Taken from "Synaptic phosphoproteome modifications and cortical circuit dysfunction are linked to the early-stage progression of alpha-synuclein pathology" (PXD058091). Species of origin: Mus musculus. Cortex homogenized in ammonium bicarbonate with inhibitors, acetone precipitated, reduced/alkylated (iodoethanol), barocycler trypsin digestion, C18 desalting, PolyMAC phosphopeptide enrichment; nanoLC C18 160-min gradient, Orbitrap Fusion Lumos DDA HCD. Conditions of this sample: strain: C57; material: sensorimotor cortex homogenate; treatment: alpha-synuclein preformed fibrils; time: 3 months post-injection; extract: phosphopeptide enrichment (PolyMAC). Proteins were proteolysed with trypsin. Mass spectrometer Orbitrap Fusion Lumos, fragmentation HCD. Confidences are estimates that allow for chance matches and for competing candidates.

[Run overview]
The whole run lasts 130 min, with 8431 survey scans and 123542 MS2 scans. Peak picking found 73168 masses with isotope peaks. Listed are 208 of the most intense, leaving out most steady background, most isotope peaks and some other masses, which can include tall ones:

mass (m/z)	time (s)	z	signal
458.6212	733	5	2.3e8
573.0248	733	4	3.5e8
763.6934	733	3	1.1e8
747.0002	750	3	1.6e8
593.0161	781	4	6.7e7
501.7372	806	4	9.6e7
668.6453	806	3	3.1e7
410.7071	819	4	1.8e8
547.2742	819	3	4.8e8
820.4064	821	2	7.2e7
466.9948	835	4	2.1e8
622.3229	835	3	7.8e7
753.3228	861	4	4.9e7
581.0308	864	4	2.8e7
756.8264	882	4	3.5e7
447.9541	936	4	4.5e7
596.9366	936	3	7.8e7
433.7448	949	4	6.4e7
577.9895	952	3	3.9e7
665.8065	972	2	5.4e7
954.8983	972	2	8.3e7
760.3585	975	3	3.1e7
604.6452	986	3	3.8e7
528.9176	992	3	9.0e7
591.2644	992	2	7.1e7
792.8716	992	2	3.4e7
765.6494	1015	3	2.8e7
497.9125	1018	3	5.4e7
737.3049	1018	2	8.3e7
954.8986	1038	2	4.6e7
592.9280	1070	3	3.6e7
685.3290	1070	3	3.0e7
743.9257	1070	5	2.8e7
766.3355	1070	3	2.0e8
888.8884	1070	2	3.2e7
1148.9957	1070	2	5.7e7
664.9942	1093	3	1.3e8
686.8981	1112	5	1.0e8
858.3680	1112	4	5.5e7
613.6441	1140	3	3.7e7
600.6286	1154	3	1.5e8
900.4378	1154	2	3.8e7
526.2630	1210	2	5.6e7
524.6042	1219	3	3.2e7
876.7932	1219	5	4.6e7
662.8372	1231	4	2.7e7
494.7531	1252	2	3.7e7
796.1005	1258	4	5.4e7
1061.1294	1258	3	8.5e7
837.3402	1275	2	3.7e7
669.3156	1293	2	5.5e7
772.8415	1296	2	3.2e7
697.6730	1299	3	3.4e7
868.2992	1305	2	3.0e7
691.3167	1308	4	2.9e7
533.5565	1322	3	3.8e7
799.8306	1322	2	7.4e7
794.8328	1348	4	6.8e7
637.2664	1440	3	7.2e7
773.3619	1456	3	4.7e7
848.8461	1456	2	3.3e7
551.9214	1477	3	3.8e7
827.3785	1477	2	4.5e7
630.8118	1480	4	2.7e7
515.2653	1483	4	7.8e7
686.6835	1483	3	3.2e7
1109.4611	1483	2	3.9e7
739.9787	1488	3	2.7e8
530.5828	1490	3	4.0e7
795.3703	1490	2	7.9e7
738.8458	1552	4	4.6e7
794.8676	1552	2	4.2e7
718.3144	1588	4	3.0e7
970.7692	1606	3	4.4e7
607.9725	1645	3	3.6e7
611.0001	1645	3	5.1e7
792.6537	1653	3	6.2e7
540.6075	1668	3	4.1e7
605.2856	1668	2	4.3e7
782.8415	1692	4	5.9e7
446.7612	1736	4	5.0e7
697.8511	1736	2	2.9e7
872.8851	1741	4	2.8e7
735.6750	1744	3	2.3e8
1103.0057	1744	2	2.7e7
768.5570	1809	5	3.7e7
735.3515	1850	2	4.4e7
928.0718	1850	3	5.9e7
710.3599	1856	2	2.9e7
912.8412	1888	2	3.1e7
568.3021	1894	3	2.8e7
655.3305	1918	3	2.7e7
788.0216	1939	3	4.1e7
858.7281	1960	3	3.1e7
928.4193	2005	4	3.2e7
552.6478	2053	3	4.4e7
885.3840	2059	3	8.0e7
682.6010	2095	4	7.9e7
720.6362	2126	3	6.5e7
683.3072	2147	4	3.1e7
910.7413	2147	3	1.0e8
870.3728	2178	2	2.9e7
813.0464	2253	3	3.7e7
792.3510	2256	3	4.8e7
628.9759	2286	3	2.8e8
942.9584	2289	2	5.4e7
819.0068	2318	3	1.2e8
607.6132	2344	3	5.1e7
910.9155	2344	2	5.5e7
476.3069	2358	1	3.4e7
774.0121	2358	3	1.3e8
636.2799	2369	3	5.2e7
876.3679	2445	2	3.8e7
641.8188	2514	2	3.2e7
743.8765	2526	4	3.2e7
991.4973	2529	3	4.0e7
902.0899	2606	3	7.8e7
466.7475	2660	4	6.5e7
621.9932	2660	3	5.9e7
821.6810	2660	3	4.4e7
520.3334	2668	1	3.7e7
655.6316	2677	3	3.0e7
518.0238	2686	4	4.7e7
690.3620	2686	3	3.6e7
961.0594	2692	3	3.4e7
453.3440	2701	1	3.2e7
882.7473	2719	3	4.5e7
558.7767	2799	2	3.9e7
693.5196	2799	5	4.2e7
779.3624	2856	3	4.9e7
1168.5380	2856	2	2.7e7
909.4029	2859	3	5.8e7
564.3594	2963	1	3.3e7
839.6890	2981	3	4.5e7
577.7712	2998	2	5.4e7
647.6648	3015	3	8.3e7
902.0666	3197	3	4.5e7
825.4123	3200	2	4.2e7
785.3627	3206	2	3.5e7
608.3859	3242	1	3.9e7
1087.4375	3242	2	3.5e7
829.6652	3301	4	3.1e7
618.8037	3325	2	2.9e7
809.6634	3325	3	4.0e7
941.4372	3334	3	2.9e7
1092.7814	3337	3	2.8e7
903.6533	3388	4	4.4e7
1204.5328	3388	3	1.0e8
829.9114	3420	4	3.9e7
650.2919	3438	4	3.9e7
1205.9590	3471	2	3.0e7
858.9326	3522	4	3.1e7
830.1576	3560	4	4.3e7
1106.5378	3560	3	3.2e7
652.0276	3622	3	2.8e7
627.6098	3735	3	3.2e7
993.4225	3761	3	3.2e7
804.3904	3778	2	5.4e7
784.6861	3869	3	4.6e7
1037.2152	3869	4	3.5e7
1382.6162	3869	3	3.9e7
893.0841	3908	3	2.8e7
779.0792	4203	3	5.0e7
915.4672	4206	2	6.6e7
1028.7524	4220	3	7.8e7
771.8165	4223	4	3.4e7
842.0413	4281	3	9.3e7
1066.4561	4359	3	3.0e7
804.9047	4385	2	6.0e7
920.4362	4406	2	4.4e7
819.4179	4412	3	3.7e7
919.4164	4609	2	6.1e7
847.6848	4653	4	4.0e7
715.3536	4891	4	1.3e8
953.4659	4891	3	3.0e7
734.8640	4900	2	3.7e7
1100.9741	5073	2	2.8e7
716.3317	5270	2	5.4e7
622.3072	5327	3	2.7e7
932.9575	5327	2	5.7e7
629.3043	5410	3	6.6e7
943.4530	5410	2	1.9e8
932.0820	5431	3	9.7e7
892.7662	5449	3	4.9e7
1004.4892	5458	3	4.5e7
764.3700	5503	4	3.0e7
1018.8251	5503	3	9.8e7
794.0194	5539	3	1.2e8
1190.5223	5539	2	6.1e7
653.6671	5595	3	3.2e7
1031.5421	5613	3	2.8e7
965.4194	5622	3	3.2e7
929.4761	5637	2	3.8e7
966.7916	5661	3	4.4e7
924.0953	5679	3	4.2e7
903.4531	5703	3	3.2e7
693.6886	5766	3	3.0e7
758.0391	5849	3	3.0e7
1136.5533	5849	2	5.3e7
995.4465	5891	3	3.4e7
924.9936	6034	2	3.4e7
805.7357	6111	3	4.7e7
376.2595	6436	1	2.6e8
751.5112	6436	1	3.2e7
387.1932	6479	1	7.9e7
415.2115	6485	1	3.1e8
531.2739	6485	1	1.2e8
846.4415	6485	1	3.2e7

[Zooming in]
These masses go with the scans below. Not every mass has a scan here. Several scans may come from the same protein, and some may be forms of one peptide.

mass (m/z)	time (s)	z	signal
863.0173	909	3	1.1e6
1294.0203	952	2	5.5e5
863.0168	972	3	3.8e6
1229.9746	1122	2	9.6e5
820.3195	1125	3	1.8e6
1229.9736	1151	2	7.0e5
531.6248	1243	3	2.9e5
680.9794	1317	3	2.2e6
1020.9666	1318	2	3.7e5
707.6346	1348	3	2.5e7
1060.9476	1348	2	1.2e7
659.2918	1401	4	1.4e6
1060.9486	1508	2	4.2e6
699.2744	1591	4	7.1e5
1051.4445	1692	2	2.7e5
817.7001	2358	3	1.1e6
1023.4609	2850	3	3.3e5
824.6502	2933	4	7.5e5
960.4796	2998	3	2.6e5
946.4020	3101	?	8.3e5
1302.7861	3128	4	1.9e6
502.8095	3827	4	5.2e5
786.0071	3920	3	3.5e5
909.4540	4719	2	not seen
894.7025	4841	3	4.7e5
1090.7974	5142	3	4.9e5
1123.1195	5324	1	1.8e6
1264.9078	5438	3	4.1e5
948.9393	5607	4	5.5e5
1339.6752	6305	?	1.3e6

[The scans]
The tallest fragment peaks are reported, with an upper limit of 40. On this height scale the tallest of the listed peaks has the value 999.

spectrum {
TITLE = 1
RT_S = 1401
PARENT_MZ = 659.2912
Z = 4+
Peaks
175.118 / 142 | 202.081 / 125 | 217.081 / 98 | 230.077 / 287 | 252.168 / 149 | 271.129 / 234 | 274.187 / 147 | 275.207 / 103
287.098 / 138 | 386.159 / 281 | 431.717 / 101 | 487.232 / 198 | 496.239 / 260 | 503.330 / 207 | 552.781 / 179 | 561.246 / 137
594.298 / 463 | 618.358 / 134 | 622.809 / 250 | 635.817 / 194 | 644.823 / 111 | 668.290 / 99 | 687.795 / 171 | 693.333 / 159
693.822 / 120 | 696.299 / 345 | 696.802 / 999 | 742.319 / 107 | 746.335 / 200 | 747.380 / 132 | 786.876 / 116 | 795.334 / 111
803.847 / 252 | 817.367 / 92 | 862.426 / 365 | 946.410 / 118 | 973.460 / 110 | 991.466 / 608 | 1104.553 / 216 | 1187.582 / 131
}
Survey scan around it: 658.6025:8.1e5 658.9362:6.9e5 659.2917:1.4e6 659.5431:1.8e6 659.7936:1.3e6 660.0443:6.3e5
Likeliest peptide: NDGVKESSESTNT(+79.97)TIEDEDTKVR [uncertain, 40%]; NDGVKESSESTNTT(+79.97)IEDEDTKVR [outside chance, 35%]; NDGVKESSES(+79.97)TNTTIEDEDTKVR [outside chance, 10%]; NDGVKESSEST(+79.97)NTTIEDEDTKVR [outside chance, 5%]
Same sequence; the site is what is uncertain.
Protein: Calcium/calmodulin-dependent protein kinase type II subunit alpha (Camk2a, P11798)
Matched peaks under the best match:
175.118 → y1
274.187 → y2
503.330 → y4
252.168 → y4++
618.358 → y5
862.426 → y7
431.717 → y7++
991.466 → y8
496.239 → y8++
1104.553 → y9
552.781 → y9++
230.077 → b2
287.098 → b3
817.367 → b8
946.410 → b9
973.460 → y8-H2O
487.232 → y8-H2O++
1187.582 → y10-H2O
594.298 → y10-H2O++
644.823 → y11-H3PO4++
742.319 → y12-NH3++
202.081 → a2
217.081 → ES internal

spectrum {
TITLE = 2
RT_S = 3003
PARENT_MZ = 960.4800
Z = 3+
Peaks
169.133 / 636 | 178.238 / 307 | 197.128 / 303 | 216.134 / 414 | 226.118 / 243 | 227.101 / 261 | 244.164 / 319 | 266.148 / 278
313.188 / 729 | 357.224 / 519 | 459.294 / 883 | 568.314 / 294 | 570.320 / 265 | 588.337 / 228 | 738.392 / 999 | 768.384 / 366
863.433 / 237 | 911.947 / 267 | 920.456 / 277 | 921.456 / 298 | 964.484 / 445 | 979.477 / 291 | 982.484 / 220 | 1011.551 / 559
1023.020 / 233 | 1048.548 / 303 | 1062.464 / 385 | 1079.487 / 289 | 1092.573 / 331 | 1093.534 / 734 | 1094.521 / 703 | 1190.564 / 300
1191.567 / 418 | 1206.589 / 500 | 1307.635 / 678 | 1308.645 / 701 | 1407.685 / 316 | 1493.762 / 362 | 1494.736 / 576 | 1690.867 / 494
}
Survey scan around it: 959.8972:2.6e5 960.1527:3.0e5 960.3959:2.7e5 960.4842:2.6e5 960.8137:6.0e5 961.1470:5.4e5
Likeliest peptide: VTRPNTS(+79.97)PEKPVSVTINFEDEPSKK [favoured, 75%]; VTRPNT(+79.97)SPEKPVSVTINFEDEPSKK [outside chance, 25%]
Same sequence; the site is what is uncertain.
Protein: Sodium bicarbonate cotransporter 3 (Slc4a7, Q8BTY2)
Matched peaks under the best match:
459.294 → y4
588.337 → y5
979.477 → y8
1093.534 → y9
1206.589 → y10
1307.635 → y11
1493.762 → y13
357.224 → b3
568.314 → b5
1062.464 → b9
1190.564 → b10
570.320 → y5-H2O
738.392 → b7-H3PO4
964.484 → b9-H3PO4
1092.573 → b10-H3PO4
169.133 → PV-CO internal
197.128 → PV internal
216.134 → SK internal
227.101 → PE internal
313.188 → PSK internal
1191.567 → b10 isotope
1308.645 → y11 isotope

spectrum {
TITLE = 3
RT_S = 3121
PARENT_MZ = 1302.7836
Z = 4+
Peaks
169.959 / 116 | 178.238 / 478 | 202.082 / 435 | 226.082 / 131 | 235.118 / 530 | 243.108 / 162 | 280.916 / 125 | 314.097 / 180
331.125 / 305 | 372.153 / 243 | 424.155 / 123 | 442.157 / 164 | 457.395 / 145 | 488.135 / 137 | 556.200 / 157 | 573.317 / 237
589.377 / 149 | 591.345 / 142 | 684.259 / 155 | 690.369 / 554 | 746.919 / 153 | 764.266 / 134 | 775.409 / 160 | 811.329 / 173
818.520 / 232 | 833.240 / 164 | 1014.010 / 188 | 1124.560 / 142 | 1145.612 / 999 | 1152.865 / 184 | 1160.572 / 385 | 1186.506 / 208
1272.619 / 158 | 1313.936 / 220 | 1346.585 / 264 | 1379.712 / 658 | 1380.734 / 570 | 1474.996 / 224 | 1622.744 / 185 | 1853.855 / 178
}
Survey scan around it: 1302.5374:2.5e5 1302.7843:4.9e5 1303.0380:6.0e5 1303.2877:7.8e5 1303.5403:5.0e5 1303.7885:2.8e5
Likeliest peptide: no peptide assigned

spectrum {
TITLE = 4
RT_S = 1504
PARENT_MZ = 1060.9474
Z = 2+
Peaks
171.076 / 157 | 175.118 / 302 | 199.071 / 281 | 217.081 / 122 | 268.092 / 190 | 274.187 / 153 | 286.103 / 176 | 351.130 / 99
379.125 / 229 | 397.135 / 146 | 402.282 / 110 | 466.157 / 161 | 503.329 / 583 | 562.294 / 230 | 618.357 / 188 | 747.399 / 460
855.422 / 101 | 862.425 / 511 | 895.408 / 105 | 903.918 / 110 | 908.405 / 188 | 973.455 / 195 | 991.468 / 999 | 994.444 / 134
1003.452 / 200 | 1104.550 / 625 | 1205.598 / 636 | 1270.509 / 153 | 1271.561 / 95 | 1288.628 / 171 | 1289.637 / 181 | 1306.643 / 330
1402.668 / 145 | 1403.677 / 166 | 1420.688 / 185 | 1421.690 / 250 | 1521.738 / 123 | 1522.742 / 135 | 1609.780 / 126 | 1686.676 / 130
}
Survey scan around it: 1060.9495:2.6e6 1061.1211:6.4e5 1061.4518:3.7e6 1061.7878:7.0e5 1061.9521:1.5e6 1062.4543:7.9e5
Likeliest peptide: ESS(+79.97)ESTNTTIEDEDTKVR [favoured, 65%]; ESSES(+79.97)TNTTIEDEDTKVR [outside chance, 30%]
Same sequence; the site is what is uncertain.
Protein: Calcium/calmodulin-dependent protein kinase type II subunit alpha (Camk2a, P11798)
Matched peaks under the best match:
175.118 → y1
274.187 → y2
402.282 → y3
503.329 → y4
618.357 → y5
747.399 → y6
862.425 → y7
991.468 → y8
1104.550 → y9
1205.598 → y10
1306.643 → y11
1420.688 → y12
1521.738 → y13
217.081 → b2
973.455 → y8-H2O
1288.628 → y11-H2O
1402.668 → y12-H2O
903.918 → y16-H3PO4++
199.071 → b2-H2O
286.103 → b3-H3PO4
1289.637 → y11-H2O isotope
1403.677 → y12-H2O isotope
1421.690 → y12 isotope
1522.742 → y13 isotope

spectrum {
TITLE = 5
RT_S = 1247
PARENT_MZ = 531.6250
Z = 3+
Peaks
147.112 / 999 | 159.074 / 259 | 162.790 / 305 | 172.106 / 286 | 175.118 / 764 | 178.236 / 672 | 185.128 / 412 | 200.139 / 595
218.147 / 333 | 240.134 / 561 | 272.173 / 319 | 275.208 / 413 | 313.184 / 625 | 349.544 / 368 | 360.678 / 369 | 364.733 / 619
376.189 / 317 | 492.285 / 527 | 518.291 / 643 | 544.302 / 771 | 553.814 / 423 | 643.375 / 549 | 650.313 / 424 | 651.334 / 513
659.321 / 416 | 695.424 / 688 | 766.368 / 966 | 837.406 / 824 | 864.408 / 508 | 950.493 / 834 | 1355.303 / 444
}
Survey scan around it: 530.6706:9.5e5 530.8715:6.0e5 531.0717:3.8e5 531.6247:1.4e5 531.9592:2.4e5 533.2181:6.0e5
Likeliest peptide: RC(+57.02)VKVLAGQEYAAK [secure, 99%]
Protein: Calcium/calmodulin-dependent protein kinase type II subunit alpha (Camk2a, P11798)
Matched peaks:
147.112 → y1
218.147 → y2
766.368 → y7
837.406 → y8
950.493 → y9
159.074 → b2++
544.302 → b4
643.375 → b5
200.139 → y2-H2O
313.184 → b5-H2O++

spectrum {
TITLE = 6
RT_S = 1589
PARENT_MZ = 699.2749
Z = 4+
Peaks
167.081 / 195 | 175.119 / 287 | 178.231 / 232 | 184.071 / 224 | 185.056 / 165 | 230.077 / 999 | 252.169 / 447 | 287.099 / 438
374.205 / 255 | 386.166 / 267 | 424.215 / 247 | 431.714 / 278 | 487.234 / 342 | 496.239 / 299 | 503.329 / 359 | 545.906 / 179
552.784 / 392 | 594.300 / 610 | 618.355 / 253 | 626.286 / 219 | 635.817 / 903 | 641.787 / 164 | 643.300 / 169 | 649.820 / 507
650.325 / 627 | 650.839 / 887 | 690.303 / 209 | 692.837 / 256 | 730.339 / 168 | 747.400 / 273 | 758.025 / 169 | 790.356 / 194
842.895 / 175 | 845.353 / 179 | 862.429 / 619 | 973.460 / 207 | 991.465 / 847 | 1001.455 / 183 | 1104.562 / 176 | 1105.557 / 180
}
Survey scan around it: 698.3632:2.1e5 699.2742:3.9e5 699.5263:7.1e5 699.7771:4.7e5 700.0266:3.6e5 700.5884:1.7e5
Likeliest peptide: NDGVKESS(+79.97)ES(+79.97)T(+79.97)NTTIEDEDTKVR [outside chance, 20%]; NDGVKESSES(+79.97)T(+79.97)NTT(+79.97)IEDEDTKVR [outside chance, 10%]; NDGVKESS(+79.97)ES(+79.97)TNTT(+79.97)IEDEDTKVR [outside chance, 10%]; NDGVKESSES(+79.97)T(+79.97)NT(+79.97)TIEDEDTKVR [outside chance, 5%]
Same sequence; the site is what is uncertain.
Protein: Calcium/calmodulin-dependent protein kinase type II subunit alpha (Camk2a, P11798), if the peptide is right
Matched peaks under the best match:
175.119 → y1
503.329 → y4
252.169 → y4++
618.355 → y5
747.400 → y6
374.205 → y6++
862.429 → y7
431.714 → y7++
991.465 → y8
496.239 → y8++
1104.562 → y9
552.784 → y9++
230.077 → b2
287.099 → b3
386.166 → b4
643.300 → b6
730.339 → b7
973.460 → y8-H2O
487.234 → y8-H2O++
594.300 → y10-H2O++
626.286 → b6-NH3
1105.557 → y9 isotope

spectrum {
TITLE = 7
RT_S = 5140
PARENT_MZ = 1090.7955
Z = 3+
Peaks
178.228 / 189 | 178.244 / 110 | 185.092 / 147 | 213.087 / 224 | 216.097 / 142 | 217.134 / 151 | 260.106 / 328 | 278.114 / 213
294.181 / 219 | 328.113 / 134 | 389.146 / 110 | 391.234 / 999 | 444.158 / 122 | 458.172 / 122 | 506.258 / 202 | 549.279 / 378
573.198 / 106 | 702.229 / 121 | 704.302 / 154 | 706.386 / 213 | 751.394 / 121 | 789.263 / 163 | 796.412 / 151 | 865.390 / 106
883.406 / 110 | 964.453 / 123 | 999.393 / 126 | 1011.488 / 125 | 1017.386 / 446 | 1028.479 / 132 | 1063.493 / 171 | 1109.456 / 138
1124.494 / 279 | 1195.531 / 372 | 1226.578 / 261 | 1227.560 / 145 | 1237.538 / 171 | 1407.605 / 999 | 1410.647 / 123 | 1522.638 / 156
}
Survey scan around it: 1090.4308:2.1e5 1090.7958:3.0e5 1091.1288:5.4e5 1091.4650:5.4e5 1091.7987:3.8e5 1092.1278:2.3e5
Likeliest peptide: MQES(+79.97)PKLSQQSYNFDPDAC(+57.02)EESLDPFK [probable, 95%]
Protein: Transforming acidic coiled-coil-containing protein 2 (Tacc2, Q9JJG0)
Matched peaks:
294.181 → y2
391.234 → y3
506.258 → y4
706.386 → y6
964.453 → y8
1124.494 → y9
1195.531 → y10
1407.605 → y12
704.302 → y12++
1522.638 → y13
260.106 → b2
389.146 → b3
1109.456 → b9
1237.538 → b10
458.172 → b4-H3PO4
796.412 → b7-H3PO4
1011.488 → b9-H3PO4
1226.578 → b11-H3PO4
883.406 → b15-H3PO4++
185.092 → DP-CO internal
213.087 → DP internal
216.097 → SQ internal
278.114 → YN internal
328.113 → DPD internal
444.158 → PDAC(+57.02) internal
573.198 → PDAC(+57.02)E internal

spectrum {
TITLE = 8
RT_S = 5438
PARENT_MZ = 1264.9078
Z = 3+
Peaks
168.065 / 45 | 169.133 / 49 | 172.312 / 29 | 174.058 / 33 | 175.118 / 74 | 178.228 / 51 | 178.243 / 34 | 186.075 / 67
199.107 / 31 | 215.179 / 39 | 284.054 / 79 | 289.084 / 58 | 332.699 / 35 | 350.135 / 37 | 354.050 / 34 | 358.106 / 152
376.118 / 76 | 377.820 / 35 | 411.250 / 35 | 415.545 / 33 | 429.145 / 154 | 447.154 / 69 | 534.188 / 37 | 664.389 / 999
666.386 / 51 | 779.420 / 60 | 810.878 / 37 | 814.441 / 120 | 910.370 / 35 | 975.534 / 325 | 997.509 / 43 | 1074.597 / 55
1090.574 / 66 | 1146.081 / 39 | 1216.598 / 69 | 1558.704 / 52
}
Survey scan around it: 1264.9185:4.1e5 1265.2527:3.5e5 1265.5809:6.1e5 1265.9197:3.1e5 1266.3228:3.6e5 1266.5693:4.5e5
Likeliest peptide: (+42.01)-MDSASQDINLNS(+79.97)PNKGVLSDFM(+15.99)TDVPVDPGVVHR [uncertain, 55%]; (+42.01)-MDSASQDINLNSPNKGVLS(+79.97)DFM(+15.99)TDVPVDPGVVHR [outside chance, 20%]; (+42.01)-MDSASQDINLNSPNKGVLSDFM(+15.99)T(+79.97)DVPVDPGVVHR [outside chance, 10%]
Same sequence; the site is what is uncertain.
Protein: Tumor protein D54 (Tpd52l2, Q9CYZ2)
Matched peaks under the best match:
175.118 → y1
411.250 → y3
664.389 → y6
332.699 → y6++
779.420 → y7
975.534 → y9
1074.597 → y10
174.058 → b1
289.084 → b2
376.118 → b3
447.154 → b4
534.188 → b5
358.106 → b3-H2O
429.145 → b4-H2O
350.135 → SDF internal

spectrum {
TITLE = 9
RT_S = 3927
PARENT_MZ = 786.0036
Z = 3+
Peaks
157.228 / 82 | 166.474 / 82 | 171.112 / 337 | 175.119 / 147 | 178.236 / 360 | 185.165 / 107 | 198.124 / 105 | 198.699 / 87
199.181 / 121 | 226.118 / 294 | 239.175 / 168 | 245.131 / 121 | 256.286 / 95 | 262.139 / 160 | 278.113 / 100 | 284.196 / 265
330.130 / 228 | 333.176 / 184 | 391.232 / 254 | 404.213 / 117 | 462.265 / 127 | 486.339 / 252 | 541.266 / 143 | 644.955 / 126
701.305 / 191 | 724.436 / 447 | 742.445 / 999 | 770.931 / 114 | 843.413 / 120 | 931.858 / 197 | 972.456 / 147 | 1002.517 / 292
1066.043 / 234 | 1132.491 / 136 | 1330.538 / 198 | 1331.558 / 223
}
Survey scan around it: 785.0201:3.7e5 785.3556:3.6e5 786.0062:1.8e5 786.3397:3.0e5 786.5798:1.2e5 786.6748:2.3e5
Likeliest peptide: VAILVDDMADT(+79.97)C(+57.02)GTIC(+57.02)HAADK [secure, 98%]
Protein: Ribose-phosphate pyrophosphokinase 1 (Prps1, Q9D7G0) (or a close relative)
Matched peaks:
262.139 → y2
333.176 → y3
404.213 → y4
701.305 → y6
972.456 → y9
1132.491 → y10
171.112 → b2
284.196 → b3
1330.538 → y12-H3PO4
330.130 → VDD internal

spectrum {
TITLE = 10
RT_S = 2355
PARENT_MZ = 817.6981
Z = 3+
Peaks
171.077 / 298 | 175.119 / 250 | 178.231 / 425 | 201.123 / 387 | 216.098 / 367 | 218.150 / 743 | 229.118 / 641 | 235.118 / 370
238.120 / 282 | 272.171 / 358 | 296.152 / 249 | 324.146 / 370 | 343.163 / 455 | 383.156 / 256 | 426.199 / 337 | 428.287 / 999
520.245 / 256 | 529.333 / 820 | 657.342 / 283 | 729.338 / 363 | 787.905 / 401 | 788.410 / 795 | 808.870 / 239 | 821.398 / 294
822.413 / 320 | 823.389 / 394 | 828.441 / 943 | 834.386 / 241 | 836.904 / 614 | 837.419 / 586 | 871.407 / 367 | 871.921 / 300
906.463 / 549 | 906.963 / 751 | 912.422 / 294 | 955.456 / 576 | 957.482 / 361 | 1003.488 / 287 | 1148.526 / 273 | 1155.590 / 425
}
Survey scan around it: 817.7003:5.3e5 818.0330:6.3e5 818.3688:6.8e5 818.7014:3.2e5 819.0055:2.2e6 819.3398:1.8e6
Likeliest peptide: LDNTPAS(+79.97)PPRS(+79.97)PTEPSDTPIAK [secure, 98%]
Protein: Transforming acidic coiled-coil-containing protein 2 (Tacc2, Q9JJG0)
Matched peaks:
218.150 → y2
428.287 → y4
529.333 → y5
828.441 → y8
957.482 → y9
1155.590 → y11
836.904 → y15++
229.118 → b2
343.163 → b3
787.905 → y15-H3PO4++
871.407 → y16-H3PO4++
955.456 → y18-H3PO4++
426.199 → b4-H2O
201.123 → a2
216.098 → NT internal

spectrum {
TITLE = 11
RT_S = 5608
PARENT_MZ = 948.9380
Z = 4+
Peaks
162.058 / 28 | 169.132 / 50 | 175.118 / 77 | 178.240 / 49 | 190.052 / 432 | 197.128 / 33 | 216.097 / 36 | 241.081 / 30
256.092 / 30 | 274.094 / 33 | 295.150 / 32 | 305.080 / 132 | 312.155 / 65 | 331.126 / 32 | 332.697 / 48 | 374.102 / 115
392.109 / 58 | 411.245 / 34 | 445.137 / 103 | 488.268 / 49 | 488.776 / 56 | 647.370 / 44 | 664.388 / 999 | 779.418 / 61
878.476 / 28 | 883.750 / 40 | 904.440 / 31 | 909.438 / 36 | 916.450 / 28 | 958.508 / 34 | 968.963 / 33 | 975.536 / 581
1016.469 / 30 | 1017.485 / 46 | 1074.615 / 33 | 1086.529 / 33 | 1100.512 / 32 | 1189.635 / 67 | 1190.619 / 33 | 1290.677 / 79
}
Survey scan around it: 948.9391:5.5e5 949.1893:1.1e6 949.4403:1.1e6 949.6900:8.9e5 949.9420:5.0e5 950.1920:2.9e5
Likeliest peptide: (+42.01)-M(+15.99)DSASQDINLNS(+79.97)PNKGVLSDFMTDVPVDPGVVHR [uncertain, 60%]; (+42.01)-M(+15.99)DSASQDINLNSPNKGVLS(+79.97)DFMTDVPVDPGVVHR [outside chance, 20%]; (+42.01)-M(+15.99)DSAS(+79.97)QDINLNSPNKGVLSDFMTDVPVDPGVVHR [outside chance, 5%]; (+42.01)-M(+15.99)DS(+79.97)ASQDINLNSPNKGVLSDFMTDVPVDPGVVHR [outside chance, 5%]
Same sequence; the site is what is uncertain.
Protein: Tumor protein D54 (Tpd52l2, Q9CYZ2)
Matched peaks under the best match:
175.118 → y1
411.245 → y3
664.388 → y6
332.697 → y6++
779.418 → y7
878.476 → y8
975.536 → y9
488.268 → y9++
1074.615 → y10
1189.635 → y11
1290.677 → y12
190.052 → b1
305.080 → b2
392.109 → b3
295.150 → y2-NH3
647.370 → y6-NH3
958.508 → y9-NH3
241.081 → b2-CH4SO
374.102 → b3-H2O
445.137 → b4-H2O
162.058 → a1
169.132 → VP-CO internal
197.128 → VP internal
216.097 → SQ internal
312.155 → DVP internal
331.126 → SQD internal

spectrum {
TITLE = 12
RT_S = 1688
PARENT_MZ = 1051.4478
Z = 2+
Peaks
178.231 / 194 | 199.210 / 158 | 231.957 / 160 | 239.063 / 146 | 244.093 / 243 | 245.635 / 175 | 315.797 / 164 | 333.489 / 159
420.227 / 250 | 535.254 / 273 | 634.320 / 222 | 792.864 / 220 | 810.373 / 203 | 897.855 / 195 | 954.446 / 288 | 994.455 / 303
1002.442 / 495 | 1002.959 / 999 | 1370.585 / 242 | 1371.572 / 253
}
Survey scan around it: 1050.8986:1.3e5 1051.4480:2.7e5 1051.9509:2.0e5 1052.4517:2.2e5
Likeliest peptide: S(+79.97)TVASC(+57.02)MHRQETVDC(+57.02)LK [outside chance, 25%]; STVAS(+79.97)C(+57.02)MHRQETVDC(+57.02)LK [outside chance, 15%]; ST(+79.97)VASC(+57.02)MHRQETVDC(+57.02)LK [outside chance, 10%]
Same sequence; the site is what is uncertain.
Protein: Calcium/calmodulin-dependent protein kinase type II subunit alpha (Camk2a, P11798), if the peptide is right
Matched peaks under the best match:
420.227 → y3
535.254 → y4
634.320 → y5
1370.585 → b12-H3PO4
792.864 → b14-H3PO4++
1002.442 → parent-H3PO4++

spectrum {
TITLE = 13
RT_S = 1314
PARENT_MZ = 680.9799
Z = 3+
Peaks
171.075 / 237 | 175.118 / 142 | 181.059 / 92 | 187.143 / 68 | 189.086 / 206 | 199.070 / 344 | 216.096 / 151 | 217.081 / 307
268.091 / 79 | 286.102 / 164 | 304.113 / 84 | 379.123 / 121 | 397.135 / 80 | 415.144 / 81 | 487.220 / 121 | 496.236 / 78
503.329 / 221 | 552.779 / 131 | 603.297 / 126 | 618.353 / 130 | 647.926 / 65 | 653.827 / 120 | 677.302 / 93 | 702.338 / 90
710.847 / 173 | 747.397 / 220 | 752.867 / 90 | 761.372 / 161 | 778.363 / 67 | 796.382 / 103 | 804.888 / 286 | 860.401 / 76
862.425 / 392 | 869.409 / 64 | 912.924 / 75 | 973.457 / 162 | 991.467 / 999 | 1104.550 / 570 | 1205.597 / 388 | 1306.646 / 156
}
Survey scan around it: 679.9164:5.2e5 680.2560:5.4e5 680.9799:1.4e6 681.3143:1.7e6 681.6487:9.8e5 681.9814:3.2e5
Likeliest peptide: ESSESTNTTIEDEDTKVR [secure, 99%]
Protein: Calcium/calmodulin-dependent protein kinase type II subunit alpha (Camk2a, P11798)
Matched peaks:
175.118 → y1
503.329 → y4
618.353 → y5
747.397 → y6
862.425 → y7
991.467 → y8
496.236 → y8++
1104.550 → y9
552.779 → y9++
1205.597 → y10
603.297 → y10++
1306.646 → y11
653.827 → y11++
710.847 → y12++
761.372 → y13++
804.888 → y14++
869.409 → y15++
912.924 → y16++
217.081 → b2
304.113 → b3
973.457 → y8-H2O
702.338 → y12-NH3++
796.382 → y14-NH3++
860.401 → y15-H2O++
199.070 → b2-H2O
286.102 → b3-H2O
415.144 → b4-H2O
189.086 → a2
216.096 → TN internal

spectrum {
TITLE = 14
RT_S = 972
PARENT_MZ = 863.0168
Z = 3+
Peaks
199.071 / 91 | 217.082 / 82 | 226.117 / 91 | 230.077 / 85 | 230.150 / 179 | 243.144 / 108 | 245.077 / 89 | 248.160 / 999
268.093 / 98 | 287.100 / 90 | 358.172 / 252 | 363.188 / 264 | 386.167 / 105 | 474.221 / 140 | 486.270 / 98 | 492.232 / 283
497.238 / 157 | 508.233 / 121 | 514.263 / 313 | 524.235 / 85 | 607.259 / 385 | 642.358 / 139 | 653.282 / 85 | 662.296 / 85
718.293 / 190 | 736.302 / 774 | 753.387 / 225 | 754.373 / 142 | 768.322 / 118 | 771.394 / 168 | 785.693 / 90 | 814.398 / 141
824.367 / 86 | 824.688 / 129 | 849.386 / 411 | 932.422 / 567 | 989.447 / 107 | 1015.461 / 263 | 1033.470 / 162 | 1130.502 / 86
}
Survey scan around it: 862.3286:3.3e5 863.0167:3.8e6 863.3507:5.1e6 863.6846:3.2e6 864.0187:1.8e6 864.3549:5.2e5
Likeliest peptide: KNDGVKESSES(+79.97)TNTT(+79.97)IEDEDTK [outside chance, 20%]; KNDGVKES(+79.97)SESTNTT(+79.97)IEDEDTK [outside chance, 15%]; KNDGVKESS(+79.97)ESTNTT(+79.97)IEDEDTK [outside chance, 10%]; KNDGVKESSES(+79.97)TNT(+79.97)TIEDEDTK [outside chance, 10%]
Same sequence; the site is what is uncertain.
Protein: Calcium/calmodulin-dependent protein kinase type II subunit alpha (Camk2a, P11798), if the peptide is right
Matched peaks under the best match:
248.160 → y2
363.188 → y3
492.232 → y4
607.259 → y5
736.302 → y6
849.386 → y7
243.144 → b2
358.172 → b3
514.263 → b5
642.358 → b6
771.394 → b7
230.150 → y2-H2O
474.221 → y4-H2O
718.293 → y6-H2O
932.422 → y8-H3PO4
1033.470 → y9-H3PO4
226.117 → b2-NH3
497.238 → b5-NH3
753.387 → b7-H2O
754.373 → b7-NH3
486.270 → a5
199.071 → ES-H2O internal
217.082 → ES internal
230.077 → ND internal
245.077 → ED internal
287.100 → NDG internal
386.167 → NDGV internal

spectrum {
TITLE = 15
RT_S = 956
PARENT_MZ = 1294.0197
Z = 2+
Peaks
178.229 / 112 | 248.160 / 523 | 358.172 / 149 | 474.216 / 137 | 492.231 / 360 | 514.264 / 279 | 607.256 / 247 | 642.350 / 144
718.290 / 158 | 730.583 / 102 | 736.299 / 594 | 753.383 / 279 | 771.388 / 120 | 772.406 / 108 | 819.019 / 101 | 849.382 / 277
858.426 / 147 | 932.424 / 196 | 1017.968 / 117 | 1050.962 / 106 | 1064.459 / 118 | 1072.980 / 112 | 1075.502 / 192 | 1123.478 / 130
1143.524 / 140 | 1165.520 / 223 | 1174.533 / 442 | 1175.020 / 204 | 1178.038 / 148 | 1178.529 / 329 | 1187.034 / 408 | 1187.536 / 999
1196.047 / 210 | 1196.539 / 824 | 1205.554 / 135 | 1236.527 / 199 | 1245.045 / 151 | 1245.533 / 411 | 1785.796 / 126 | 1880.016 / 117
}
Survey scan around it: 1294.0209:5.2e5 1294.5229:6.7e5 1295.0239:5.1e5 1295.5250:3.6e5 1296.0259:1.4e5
Likeliest peptide: KNDGVKESSES(+79.97)T(+79.97)NTTIEDEDTK [outside chance, 30%]; KNDGVKESS(+79.97)EST(+79.97)NTTIEDEDTK [outside chance, 30%]; KNDGVKESS(+79.97)ES(+79.97)TNTTIEDEDTK [outside chance, 10%]; KNDGVKESSES(+79.97)TNTT(+79.97)IEDEDTK [outside chance, 5%]
Same sequence; the site is what is uncertain.
Protein: Calcium/calmodulin-dependent protein kinase type II subunit alpha (Camk2a, P11798), if the peptide is right
Matched peaks under the best match:
248.160 → y2
492.231 → y4
607.256 → y5
736.299 → y6
849.382 → y7
1165.520 → y10
358.172 → b3
514.264 → b5
642.350 → b6
858.426 → b8
474.216 → y4-H2O
718.290 → y6-H2O
932.424 → y8-H2O
753.383 → b7-H2O
1143.524 → b11-H3PO4

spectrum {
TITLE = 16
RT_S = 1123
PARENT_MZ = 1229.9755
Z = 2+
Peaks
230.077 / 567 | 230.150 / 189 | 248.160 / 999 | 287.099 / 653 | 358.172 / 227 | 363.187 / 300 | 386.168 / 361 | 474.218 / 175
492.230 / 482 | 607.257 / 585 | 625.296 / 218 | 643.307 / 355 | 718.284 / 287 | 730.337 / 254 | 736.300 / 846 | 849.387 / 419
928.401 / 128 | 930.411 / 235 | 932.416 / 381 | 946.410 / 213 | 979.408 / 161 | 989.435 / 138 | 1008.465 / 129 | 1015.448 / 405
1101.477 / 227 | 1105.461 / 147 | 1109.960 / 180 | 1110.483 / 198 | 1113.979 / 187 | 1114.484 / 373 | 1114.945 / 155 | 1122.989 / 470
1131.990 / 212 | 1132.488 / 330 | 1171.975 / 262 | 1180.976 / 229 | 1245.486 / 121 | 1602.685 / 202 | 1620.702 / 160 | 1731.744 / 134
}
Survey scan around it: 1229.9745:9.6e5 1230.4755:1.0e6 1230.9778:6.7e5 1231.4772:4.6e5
Likeliest peptide: NDGVKESSES(+79.97)TNTT(+79.97)IEDEDTK [outside chance, 35%]; NDGVKESSEST(+79.97)NTT(+79.97)IEDEDTK [outside chance, 20%]; NDGVKESSES(+79.97)T(+79.97)NTTIEDEDTK [outside chance, 15%]; NDGVKESSES(+79.97)TNT(+79.97)TIEDEDTK [outside chance, 10%]
Same sequence; the site is what is uncertain.
Protein: Calcium/calmodulin-dependent protein kinase type II subunit alpha (Camk2a, P11798), if the peptide is right
Matched peaks under the best match:
248.160 → y2
363.187 → y3
492.230 → y4
607.257 → y5
736.300 → y6
849.387 → y7
1245.486 → y10
230.077 → b2
287.099 → b3
386.168 → b4
643.307 → b6
730.337 → b7
946.410 → b9
230.150 → y2-H2O
474.218 → y4-H2O
718.284 → y6-H2O
932.416 → y8-H3PO4
625.296 → b6-H2O
928.401 → b9-H2O
358.172 → a4
1180.976 → parent-H3PO4++

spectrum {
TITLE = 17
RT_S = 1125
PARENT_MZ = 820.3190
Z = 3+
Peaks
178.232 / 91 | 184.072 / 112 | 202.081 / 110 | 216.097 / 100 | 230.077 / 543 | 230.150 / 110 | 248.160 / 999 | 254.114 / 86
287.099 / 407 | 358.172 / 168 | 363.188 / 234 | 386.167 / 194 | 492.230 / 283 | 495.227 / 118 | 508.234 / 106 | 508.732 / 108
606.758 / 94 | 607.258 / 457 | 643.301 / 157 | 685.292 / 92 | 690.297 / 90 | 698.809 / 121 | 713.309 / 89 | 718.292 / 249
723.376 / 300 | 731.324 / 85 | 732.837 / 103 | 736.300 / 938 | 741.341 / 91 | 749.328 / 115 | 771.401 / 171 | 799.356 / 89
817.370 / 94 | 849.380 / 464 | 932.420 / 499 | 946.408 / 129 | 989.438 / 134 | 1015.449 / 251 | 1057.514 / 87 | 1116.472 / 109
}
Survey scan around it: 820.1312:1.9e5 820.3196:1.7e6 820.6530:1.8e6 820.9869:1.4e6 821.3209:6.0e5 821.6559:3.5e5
Likeliest peptide: NDGVKESSES(+79.97)TNTT(+79.97)IEDEDTK [outside chance, 30%]; NDGVKESSES(+79.97)TNT(+79.97)TIEDEDTK [outside chance, 25%]; NDGVKESSEST(+79.97)NTT(+79.97)IEDEDTK [outside chance, 15%]; NDGVKESSES(+79.97)T(+79.97)NTTIEDEDTK [outside chance, 15%]
Same sequence; the site is what is uncertain.
Protein: Calcium/calmodulin-dependent protein kinase type II subunit alpha (Camk2a, P11798)
Matched peaks under the best match:
248.160 → y2
363.188 → y3
492.230 → y4
607.258 → y5
736.300 → y6
849.380 → y7
230.077 → b2
287.099 → b3
386.167 → b4
643.301 → b6
817.370 → b8
946.408 → b9
230.150 → y2-H2O
718.292 → y6-H2O
932.420 → y8-H3PO4
713.309 → b7-NH3
799.356 → b8-H2O
1116.472 → b11-H3PO4
202.081 → a2
358.172 → a4
216.097 → TN internal

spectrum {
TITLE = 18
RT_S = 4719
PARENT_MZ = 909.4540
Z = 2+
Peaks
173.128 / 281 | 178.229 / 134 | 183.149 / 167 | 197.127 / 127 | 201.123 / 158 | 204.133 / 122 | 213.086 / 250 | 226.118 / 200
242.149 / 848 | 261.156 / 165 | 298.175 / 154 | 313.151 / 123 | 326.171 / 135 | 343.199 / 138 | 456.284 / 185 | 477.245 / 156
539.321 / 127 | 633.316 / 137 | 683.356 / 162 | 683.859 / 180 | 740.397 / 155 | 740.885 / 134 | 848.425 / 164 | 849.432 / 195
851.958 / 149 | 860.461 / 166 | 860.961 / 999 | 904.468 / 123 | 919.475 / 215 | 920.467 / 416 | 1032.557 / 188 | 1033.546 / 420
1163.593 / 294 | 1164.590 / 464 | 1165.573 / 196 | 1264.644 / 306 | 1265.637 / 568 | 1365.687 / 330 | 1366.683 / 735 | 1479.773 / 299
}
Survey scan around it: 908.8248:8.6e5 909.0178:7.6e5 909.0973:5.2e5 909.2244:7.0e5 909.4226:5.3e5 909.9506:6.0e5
Likeliest peptide: GAILTTMLATRNFS(+79.97)GGK [favoured, 75%]; GAILTTMLAT(+79.97)RNFSGGK [outside chance, 25%]
Same sequence; the site is what is uncertain.
Protein: Calcium/calmodulin-dependent protein kinase type II subunit alpha (Camk2a, P11798)
Matched peaks under the best match:
204.133 → y2
261.156 → y3
242.149 → b3
456.284 → b5
477.245 → y5-H3PO4
848.425 → y8-H3PO4
919.475 → y9-H3PO4
1032.557 → y10-H3PO4
1163.593 → y11-H3PO4
1264.644 → y12-H3PO4
1365.687 → y13-H3PO4
683.356 → y13-H3PO4++
539.321 → b6-H2O
860.461 → parent-H3PO4++
683.859 → y13-H3PO4++ isotope

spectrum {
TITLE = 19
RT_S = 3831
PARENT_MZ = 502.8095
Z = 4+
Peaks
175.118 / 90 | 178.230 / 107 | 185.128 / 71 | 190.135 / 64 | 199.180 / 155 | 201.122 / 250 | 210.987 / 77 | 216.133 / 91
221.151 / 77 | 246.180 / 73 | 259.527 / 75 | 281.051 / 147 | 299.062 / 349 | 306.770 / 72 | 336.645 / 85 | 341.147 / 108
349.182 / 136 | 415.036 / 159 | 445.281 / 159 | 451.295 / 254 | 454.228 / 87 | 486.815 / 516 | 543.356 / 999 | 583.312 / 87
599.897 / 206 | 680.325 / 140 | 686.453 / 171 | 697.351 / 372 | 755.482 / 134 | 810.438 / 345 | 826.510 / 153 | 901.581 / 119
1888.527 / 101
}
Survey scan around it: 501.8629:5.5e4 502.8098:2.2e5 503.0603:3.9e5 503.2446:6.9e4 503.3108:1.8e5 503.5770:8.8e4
Likeliest peptide: DLKPENLLLASKLKGAAVK [secure, 99%]
Protein: Calcium/calmodulin-dependent protein kinase type II subunit alpha (Camk2a, P11798)
Matched peaks:
246.180 → y2
445.281 → y5
686.453 → y7
901.581 → y9
451.295 → y9++
486.815 → y10++
543.356 → y11++
599.897 → y12++
826.510 → y16++
583.312 → b5
697.351 → b6
349.182 → b6++
810.438 → b7
680.325 → b6-NH3
201.122 → a2
185.128 → LA internal
216.133 → SK internal
341.147 → PEN internal
454.228 → PENL internal

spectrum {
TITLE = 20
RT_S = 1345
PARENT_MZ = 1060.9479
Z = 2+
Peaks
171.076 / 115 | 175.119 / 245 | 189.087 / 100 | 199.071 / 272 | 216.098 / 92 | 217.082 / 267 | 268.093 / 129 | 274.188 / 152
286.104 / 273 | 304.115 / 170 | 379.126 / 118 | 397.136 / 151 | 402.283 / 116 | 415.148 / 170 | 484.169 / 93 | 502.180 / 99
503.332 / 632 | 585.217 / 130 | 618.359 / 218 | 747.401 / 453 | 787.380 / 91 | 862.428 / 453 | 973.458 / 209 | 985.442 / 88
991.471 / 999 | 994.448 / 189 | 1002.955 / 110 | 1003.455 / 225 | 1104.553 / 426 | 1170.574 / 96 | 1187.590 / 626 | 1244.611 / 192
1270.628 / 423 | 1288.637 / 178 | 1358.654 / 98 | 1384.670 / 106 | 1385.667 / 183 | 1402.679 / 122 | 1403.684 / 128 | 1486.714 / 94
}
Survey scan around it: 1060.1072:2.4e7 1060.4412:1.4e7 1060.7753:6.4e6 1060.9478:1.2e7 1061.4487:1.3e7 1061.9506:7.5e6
Against scan 13, the neutral mass is about 79.96 Da heavier. The peaks in common include scan 13's b3, y1, y4, y5, y6, y7, y8 and y9.
Likeliest peptide: ESSESTNTT(+79.97)IEDEDTKVR [probable, 90%]; ESSESTNT(+79.97)TIEDEDTKVR [outside chance, 5%]
Same sequence; the site is what is uncertain.
Protein: Calcium/calmodulin-dependent protein kinase type II subunit alpha (Camk2a, P11798)
Matched peaks under the best match:
175.119 → y1
274.188 → y2
402.283 → y3
503.332 → y4
618.359 → y5
747.401 → y6
862.428 → y7
991.471 → y8
1104.553 → y9
217.082 → b2
304.115 → b3
973.458 → y8-H2O
1187.590 → y10-H3PO4
1288.637 → y11-H3PO4
1402.679 → y12-H3PO4
199.071 → b2-H2O
286.104 → b3-H2O
415.148 → b4-H2O
502.180 → b5-H2O
189.087 → a2
216.098 → TN internal
1403.684 → y12-H3PO4 isotope

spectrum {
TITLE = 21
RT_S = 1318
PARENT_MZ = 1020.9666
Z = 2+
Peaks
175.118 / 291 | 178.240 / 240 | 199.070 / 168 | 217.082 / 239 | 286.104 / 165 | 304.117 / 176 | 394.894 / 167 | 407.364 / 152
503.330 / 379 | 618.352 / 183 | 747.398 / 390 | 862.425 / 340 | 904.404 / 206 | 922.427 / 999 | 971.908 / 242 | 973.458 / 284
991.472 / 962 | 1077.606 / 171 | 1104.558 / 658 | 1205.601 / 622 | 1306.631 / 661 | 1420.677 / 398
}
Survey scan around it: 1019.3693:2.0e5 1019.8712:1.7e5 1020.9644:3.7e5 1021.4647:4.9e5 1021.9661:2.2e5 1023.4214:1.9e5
The same neutral mass as scan 13, in a different charge state and at about the same time. Recurring here: that scan's y4, y5, y6, y7, y8, y9, y10 and y11.
Likeliest peptide: ESSESTNTTIEDEDTKVR [secure, 99%]
Protein: Calcium/calmodulin-dependent protein kinase type II subunit alpha (Camk2a, P11798)
Matched peaks:
175.118 → y1
503.330 → y4
618.352 → y5
747.398 → y6
862.425 → y7
991.472 → y8
1104.558 → y9
1205.601 → y10
1306.631 → y11
1420.677 → y12
217.082 → b2
304.117 → b3
973.458 → y8-H2O
904.404 → y16-NH3++
199.070 → b2-H2O
286.104 → b3-H2O

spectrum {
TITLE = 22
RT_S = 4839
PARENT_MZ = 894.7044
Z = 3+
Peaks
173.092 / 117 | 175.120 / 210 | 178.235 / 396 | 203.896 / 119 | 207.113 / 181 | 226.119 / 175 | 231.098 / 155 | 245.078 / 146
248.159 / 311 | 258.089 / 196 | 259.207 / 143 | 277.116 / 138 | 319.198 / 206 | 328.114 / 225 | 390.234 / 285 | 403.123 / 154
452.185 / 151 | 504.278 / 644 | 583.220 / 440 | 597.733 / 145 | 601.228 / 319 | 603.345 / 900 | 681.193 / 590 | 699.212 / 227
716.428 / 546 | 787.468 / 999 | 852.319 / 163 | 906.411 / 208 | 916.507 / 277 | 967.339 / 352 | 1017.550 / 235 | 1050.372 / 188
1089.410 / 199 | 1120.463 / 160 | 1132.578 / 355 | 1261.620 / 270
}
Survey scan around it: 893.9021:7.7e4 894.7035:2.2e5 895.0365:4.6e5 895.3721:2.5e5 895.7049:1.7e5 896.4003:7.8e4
Likeliest peptide: MSDS(+79.97)PTPC(+57.02)SGSSFEDTEALVNAATK [favoured, 75%]; MS(+79.97)DSPTPC(+57.02)SGSSFEDTEALVNAATK [outside chance, 15%]
Same sequence; the site is what is uncertain.
Protein: Transforming acidic coiled-coil-containing protein 2 (Tacc2, Q9JJG0)
Matched peaks under the best match:
248.159 → y2
319.198 → y3
390.234 → y4
504.278 → y5
603.345 → y6
716.428 → y7
787.468 → y8
916.507 → y9
1017.550 → y10
1132.578 → y11
1261.620 → y12
699.212 → b6
403.123 → b4-H3PO4
601.228 → b6-H3PO4
681.193 → b6-H2O
1089.410 → b11-H3PO4
173.092 → AT internal
231.098 → TE internal
245.078 → ED internal
258.089 → PC(+57.02) internal
277.116 → FE internal

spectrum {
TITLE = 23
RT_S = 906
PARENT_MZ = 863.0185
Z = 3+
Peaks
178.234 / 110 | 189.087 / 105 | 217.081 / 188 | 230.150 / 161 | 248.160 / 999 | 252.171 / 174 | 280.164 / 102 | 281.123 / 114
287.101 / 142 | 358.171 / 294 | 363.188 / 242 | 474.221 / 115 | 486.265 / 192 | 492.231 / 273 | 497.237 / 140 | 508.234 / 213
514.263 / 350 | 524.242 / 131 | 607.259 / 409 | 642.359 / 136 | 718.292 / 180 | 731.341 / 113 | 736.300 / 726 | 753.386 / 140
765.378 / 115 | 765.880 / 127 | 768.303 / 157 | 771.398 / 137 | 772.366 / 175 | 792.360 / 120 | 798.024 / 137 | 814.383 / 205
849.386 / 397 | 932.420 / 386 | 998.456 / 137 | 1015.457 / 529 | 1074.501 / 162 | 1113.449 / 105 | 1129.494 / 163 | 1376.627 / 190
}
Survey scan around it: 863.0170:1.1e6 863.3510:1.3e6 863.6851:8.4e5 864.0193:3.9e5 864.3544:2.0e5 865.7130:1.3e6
Likeliest peptide: KNDGVKESSES(+79.97)TNTT(+79.97)IEDEDTK [outside chance, 25%]; KNDGVKESSEST(+79.97)NTT(+79.97)IEDEDTK [outside chance, 15%]; KNDGVKESSESTNT(+79.97)T(+79.97)IEDEDTK [outside chance, 10%]; KNDGVKESSES(+79.97)TNT(+79.97)TIEDEDTK [outside chance, 10%]
Same sequence; the site is what is uncertain.
Protein: Calcium/calmodulin-dependent protein kinase type II subunit alpha (Camk2a, P11798), if the peptide is right
Matched peaks under the best match:
248.160 → y2
363.188 → y3
492.231 → y4
607.259 → y5
736.300 → y6
849.386 → y7
358.171 → b3
514.263 → b5
642.359 → b6
771.398 → b7
1074.501 → b10
230.150 → y2-H2O
474.221 → y4-H2O
718.292 → y6-H2O
932.420 → y8-H3PO4
497.237 → b5-NH3
753.386 → b7-H2O
486.265 → a5
189.087 → ES-CO internal
217.081 → ES internal
287.101 → NDG internal

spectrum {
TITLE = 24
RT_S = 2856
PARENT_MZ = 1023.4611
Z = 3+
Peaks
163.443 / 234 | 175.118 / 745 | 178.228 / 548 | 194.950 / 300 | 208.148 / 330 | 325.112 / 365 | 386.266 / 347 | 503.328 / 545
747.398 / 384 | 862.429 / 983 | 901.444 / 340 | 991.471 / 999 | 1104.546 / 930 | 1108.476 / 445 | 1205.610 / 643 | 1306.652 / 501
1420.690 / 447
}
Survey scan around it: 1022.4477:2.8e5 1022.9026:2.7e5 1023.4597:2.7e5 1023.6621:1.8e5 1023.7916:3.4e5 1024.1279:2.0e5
Likeliest peptide: KS(+79.97)SSSVQLMESSESTNTTIEDEDTKVR [outside chance, 15%]; KSSSS(+79.97)VQLMESSESTNTTIEDEDTKVR [outside chance, 15%]; KSSS(+79.97)SVQLMESSESTNTTIEDEDTKVR [outside chance, 15%]; KSSSSVQLMESS(+79.97)ESTNTTIEDEDTKVR [outside chance, 10%]
Same sequence; the site is what is uncertain.
Protein: a variant or close relative of Calcium/calmodulin-dependent protein kinase type II subunit alpha (Camk2a, P11798), if the peptide is right
Matched peaks under the best match:
175.118 → y1
503.328 → y4
747.398 → y6
862.429 → y7
991.471 → y8
1104.546 → y9
1205.610 → y10
1306.652 → y11
1420.690 → y12

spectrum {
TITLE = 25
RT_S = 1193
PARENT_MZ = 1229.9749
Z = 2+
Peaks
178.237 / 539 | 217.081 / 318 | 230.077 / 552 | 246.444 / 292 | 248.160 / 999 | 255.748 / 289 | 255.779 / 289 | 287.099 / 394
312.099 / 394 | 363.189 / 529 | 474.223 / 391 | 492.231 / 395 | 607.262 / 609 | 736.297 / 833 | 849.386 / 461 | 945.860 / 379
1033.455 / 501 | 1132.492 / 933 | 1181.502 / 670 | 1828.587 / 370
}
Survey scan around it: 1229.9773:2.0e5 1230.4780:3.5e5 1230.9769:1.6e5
Likeliest peptide: NDGVKES(+79.97)S(+79.97)ESTNTTIEDEDTK [outside chance, 10%]; NDGVKES(+79.97)SES(+79.97)TNTTIEDEDTK [outside chance, 10%]; NDGVKESS(+79.97)ES(+79.97)TNTTIEDEDTK [outside chance, 10%]; NDGVKESSES(+79.97)TNTT(+79.97)IEDEDTK [outside chance, 10%]
Same sequence; the site is what is uncertain.
Protein: Calcium/calmodulin-dependent protein kinase type II subunit alpha (Camk2a, P11798), if the peptide is right
Matched peaks under the best match:
248.160 → y2
363.189 → y3
492.231 → y4
607.262 → y5
736.297 → y6
849.386 → y7
230.077 → b2
287.099 → b3
474.223 → y4-H2O
217.081 → ES internal

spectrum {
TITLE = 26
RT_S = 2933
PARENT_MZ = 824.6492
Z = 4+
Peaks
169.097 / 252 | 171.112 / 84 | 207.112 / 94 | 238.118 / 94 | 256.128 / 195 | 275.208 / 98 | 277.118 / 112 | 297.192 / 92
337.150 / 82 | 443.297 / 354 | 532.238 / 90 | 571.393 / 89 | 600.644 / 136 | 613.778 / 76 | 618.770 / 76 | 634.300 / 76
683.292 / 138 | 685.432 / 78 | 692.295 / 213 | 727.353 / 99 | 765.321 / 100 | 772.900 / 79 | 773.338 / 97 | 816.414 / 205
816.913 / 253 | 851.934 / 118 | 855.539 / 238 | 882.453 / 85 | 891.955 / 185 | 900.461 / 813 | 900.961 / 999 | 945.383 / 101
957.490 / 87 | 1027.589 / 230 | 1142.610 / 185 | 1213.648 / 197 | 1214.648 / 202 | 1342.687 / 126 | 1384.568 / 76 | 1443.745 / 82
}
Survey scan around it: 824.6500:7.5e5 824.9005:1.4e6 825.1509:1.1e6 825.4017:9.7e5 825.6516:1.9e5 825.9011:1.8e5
Likeliest peptide: TPSS(+79.97)PSKSPASFEIPASTTEADGDGLNKPAKK [outside chance, 35%]; T(+79.97)PSSPSKSPASFEIPASTTEADGDGLNKPAKK [outside chance, 30%]; TPSSPSKS(+79.97)PASFEIPASTTEADGDGLNKPAKK [outside chance, 15%]; TPS(+79.97)SPSKSPASFEIPASTTEADGDGLNKPAKK [outside chance, 10%]
Same sequence; the site is what is uncertain.
Protein: Transforming acidic coiled-coil-containing protein 2 (Tacc2, Q9JJG0)
Matched peaks under the best match:
275.208 → y2
443.297 → y4
571.393 → y5
685.432 → y6
855.539 → y8
1027.589 → y10
1142.610 → y11
1213.648 → y12
1342.687 → y13
1443.745 → y14
772.900 → y15++
816.414 → y16++
851.934 → y17++
900.461 → y18++
600.644 → y18+++
765.321 → b7
692.295 → b13++
891.955 → y18-NH3++
618.770 → b12-H2O++
683.292 → b13-H2O++
171.112 → a2
169.097 → PA internal
238.118 → SPA-H2O internal
256.128 → SPA internal
277.118 → FE internal
297.192 → KPA internal
532.238 → PASFE internal
816.913 → y16++ isotope
900.961 → y18++ isotope
1214.648 → y12 isotope

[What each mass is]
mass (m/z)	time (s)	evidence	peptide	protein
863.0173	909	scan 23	KNDGVKESSES(+79.97)TNTT(+79.97)IEDEDTK (only a guess)	Camk2a, if the peptide is right
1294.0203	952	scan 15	KNDGVKESSES(+79.97)T(+79.97)NTTIEDEDTK (only a guess)	Camk2a, if the peptide is right
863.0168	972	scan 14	KNDGVKESSES(+79.97)TNTT(+79.97)IEDEDTK (only a guess)	Camk2a, if the peptide is right
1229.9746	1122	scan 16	NDGVKESSES(+79.97)TNTT(+79.97)IEDEDTK (only a guess)	Camk2a, if the peptide is right
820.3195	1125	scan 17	NDGVKESSES(+79.97)TNTT(+79.97)IEDEDTK (site uncertain)	Camk2a
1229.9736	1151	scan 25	NDGVKES(+79.97)S(+79.97)ESTNTTIEDEDTK (only a guess)	Camk2a, if the peptide is right
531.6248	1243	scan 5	RC(+57.02)VKVLAGQEYAAK	Camk2a
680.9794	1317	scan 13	ESSESTNTTIEDEDTKVR	Camk2a
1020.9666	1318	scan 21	ESSESTNTTIEDEDTKVR	Camk2a
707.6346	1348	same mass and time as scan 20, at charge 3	ESSESTNTT(+79.97)IEDEDTKVR (site uncertain)	Camk2a
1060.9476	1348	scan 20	ESSESTNTT(+79.97)IEDEDTKVR (site uncertain)	Camk2a
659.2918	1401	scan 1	NDGVKESSESTNT(+79.97)TIEDEDTKVR (site uncertain)	Camk2a
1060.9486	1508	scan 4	ESS(+79.97)ESTNTTIEDEDTKVR (site uncertain)	Camk2a
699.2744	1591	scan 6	NDGVKESS(+79.97)ES(+79.97)T(+79.97)NTTIEDEDTKVR (only a guess)	Camk2a, if the peptide is right
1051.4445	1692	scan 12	S(+79.97)TVASC(+57.02)MHRQETVDC(+57.02)LK (only a guess)	Camk2a, if the peptide is right
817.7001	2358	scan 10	LDNTPAS(+79.97)PPRS(+79.97)PTEPSDTPIAK	Tacc2
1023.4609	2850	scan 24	KS(+79.97)SSSVQLMESSESTNTTIEDEDTKVR (only a guess)	a variant or close relative of Camk2a, if the peptide is right
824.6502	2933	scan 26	TPSS(+79.97)PSKSPASFEIPASTTEADGDGLNKPAKK (site uncertain)	Tacc2
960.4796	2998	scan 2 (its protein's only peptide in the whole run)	VTRPNTS(+79.97)PEKPVSVTINFEDEPSKK (site uncertain)	Slc4a7 (rests on one peptide)
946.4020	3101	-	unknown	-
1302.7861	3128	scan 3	unknown	-
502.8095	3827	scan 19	DLKPENLLLASKLKGAAVK	Camk2a
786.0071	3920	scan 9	VAILVDDMADT(+79.97)C(+57.02)GTIC(+57.02)HAADK	Prps1 (or a close relative)
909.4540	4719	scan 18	GAILTTMLATRNFS(+79.97)GGK (site uncertain)	Camk2a
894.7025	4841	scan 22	MSDS(+79.97)PTPC(+57.02)SGSSFEDTEALVNAATK (site uncertain)	Tacc2
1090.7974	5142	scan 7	MQES(+79.97)PKLSQQSYNFDPDAC(+57.02)EESLDPFK	Tacc2
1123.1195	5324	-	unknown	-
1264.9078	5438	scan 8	(+42.01)-MDSASQDINLNS(+79.97)PNKGVLSDFM(+15.99)TDVPVDPGVVHR (site uncertain)	Tpd52l2
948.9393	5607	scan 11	(+42.01)-M(+15.99)DSASQDINLNS(+79.97)PNKGVLSDFMTDVPVDPGVVHR (site uncertain)	Tpd52l2
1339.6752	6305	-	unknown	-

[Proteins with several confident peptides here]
- Scans 1, 4, 5, 13, 17, 18, 19, 20 and 21: 6 peptides of Calcium/calmodulin-dependent protein kinase type II subunit alpha (Camk2a, P11798). These scans cover residues 29-42, 135-153, 301-317 and 324-346 of its 478 residues. Scans 6, 12, 14, 15, 16, 23, 24 and 25 may belong here too.
- Scans 7, 10, 22 and 26: 4 peptides of Transforming acidic coiled-coil-containing protein 2 (Tacc2, Q9JJG0). These scans cover residues 504-525, 549-575, 580-611 and 768-792 of its 1149 residues.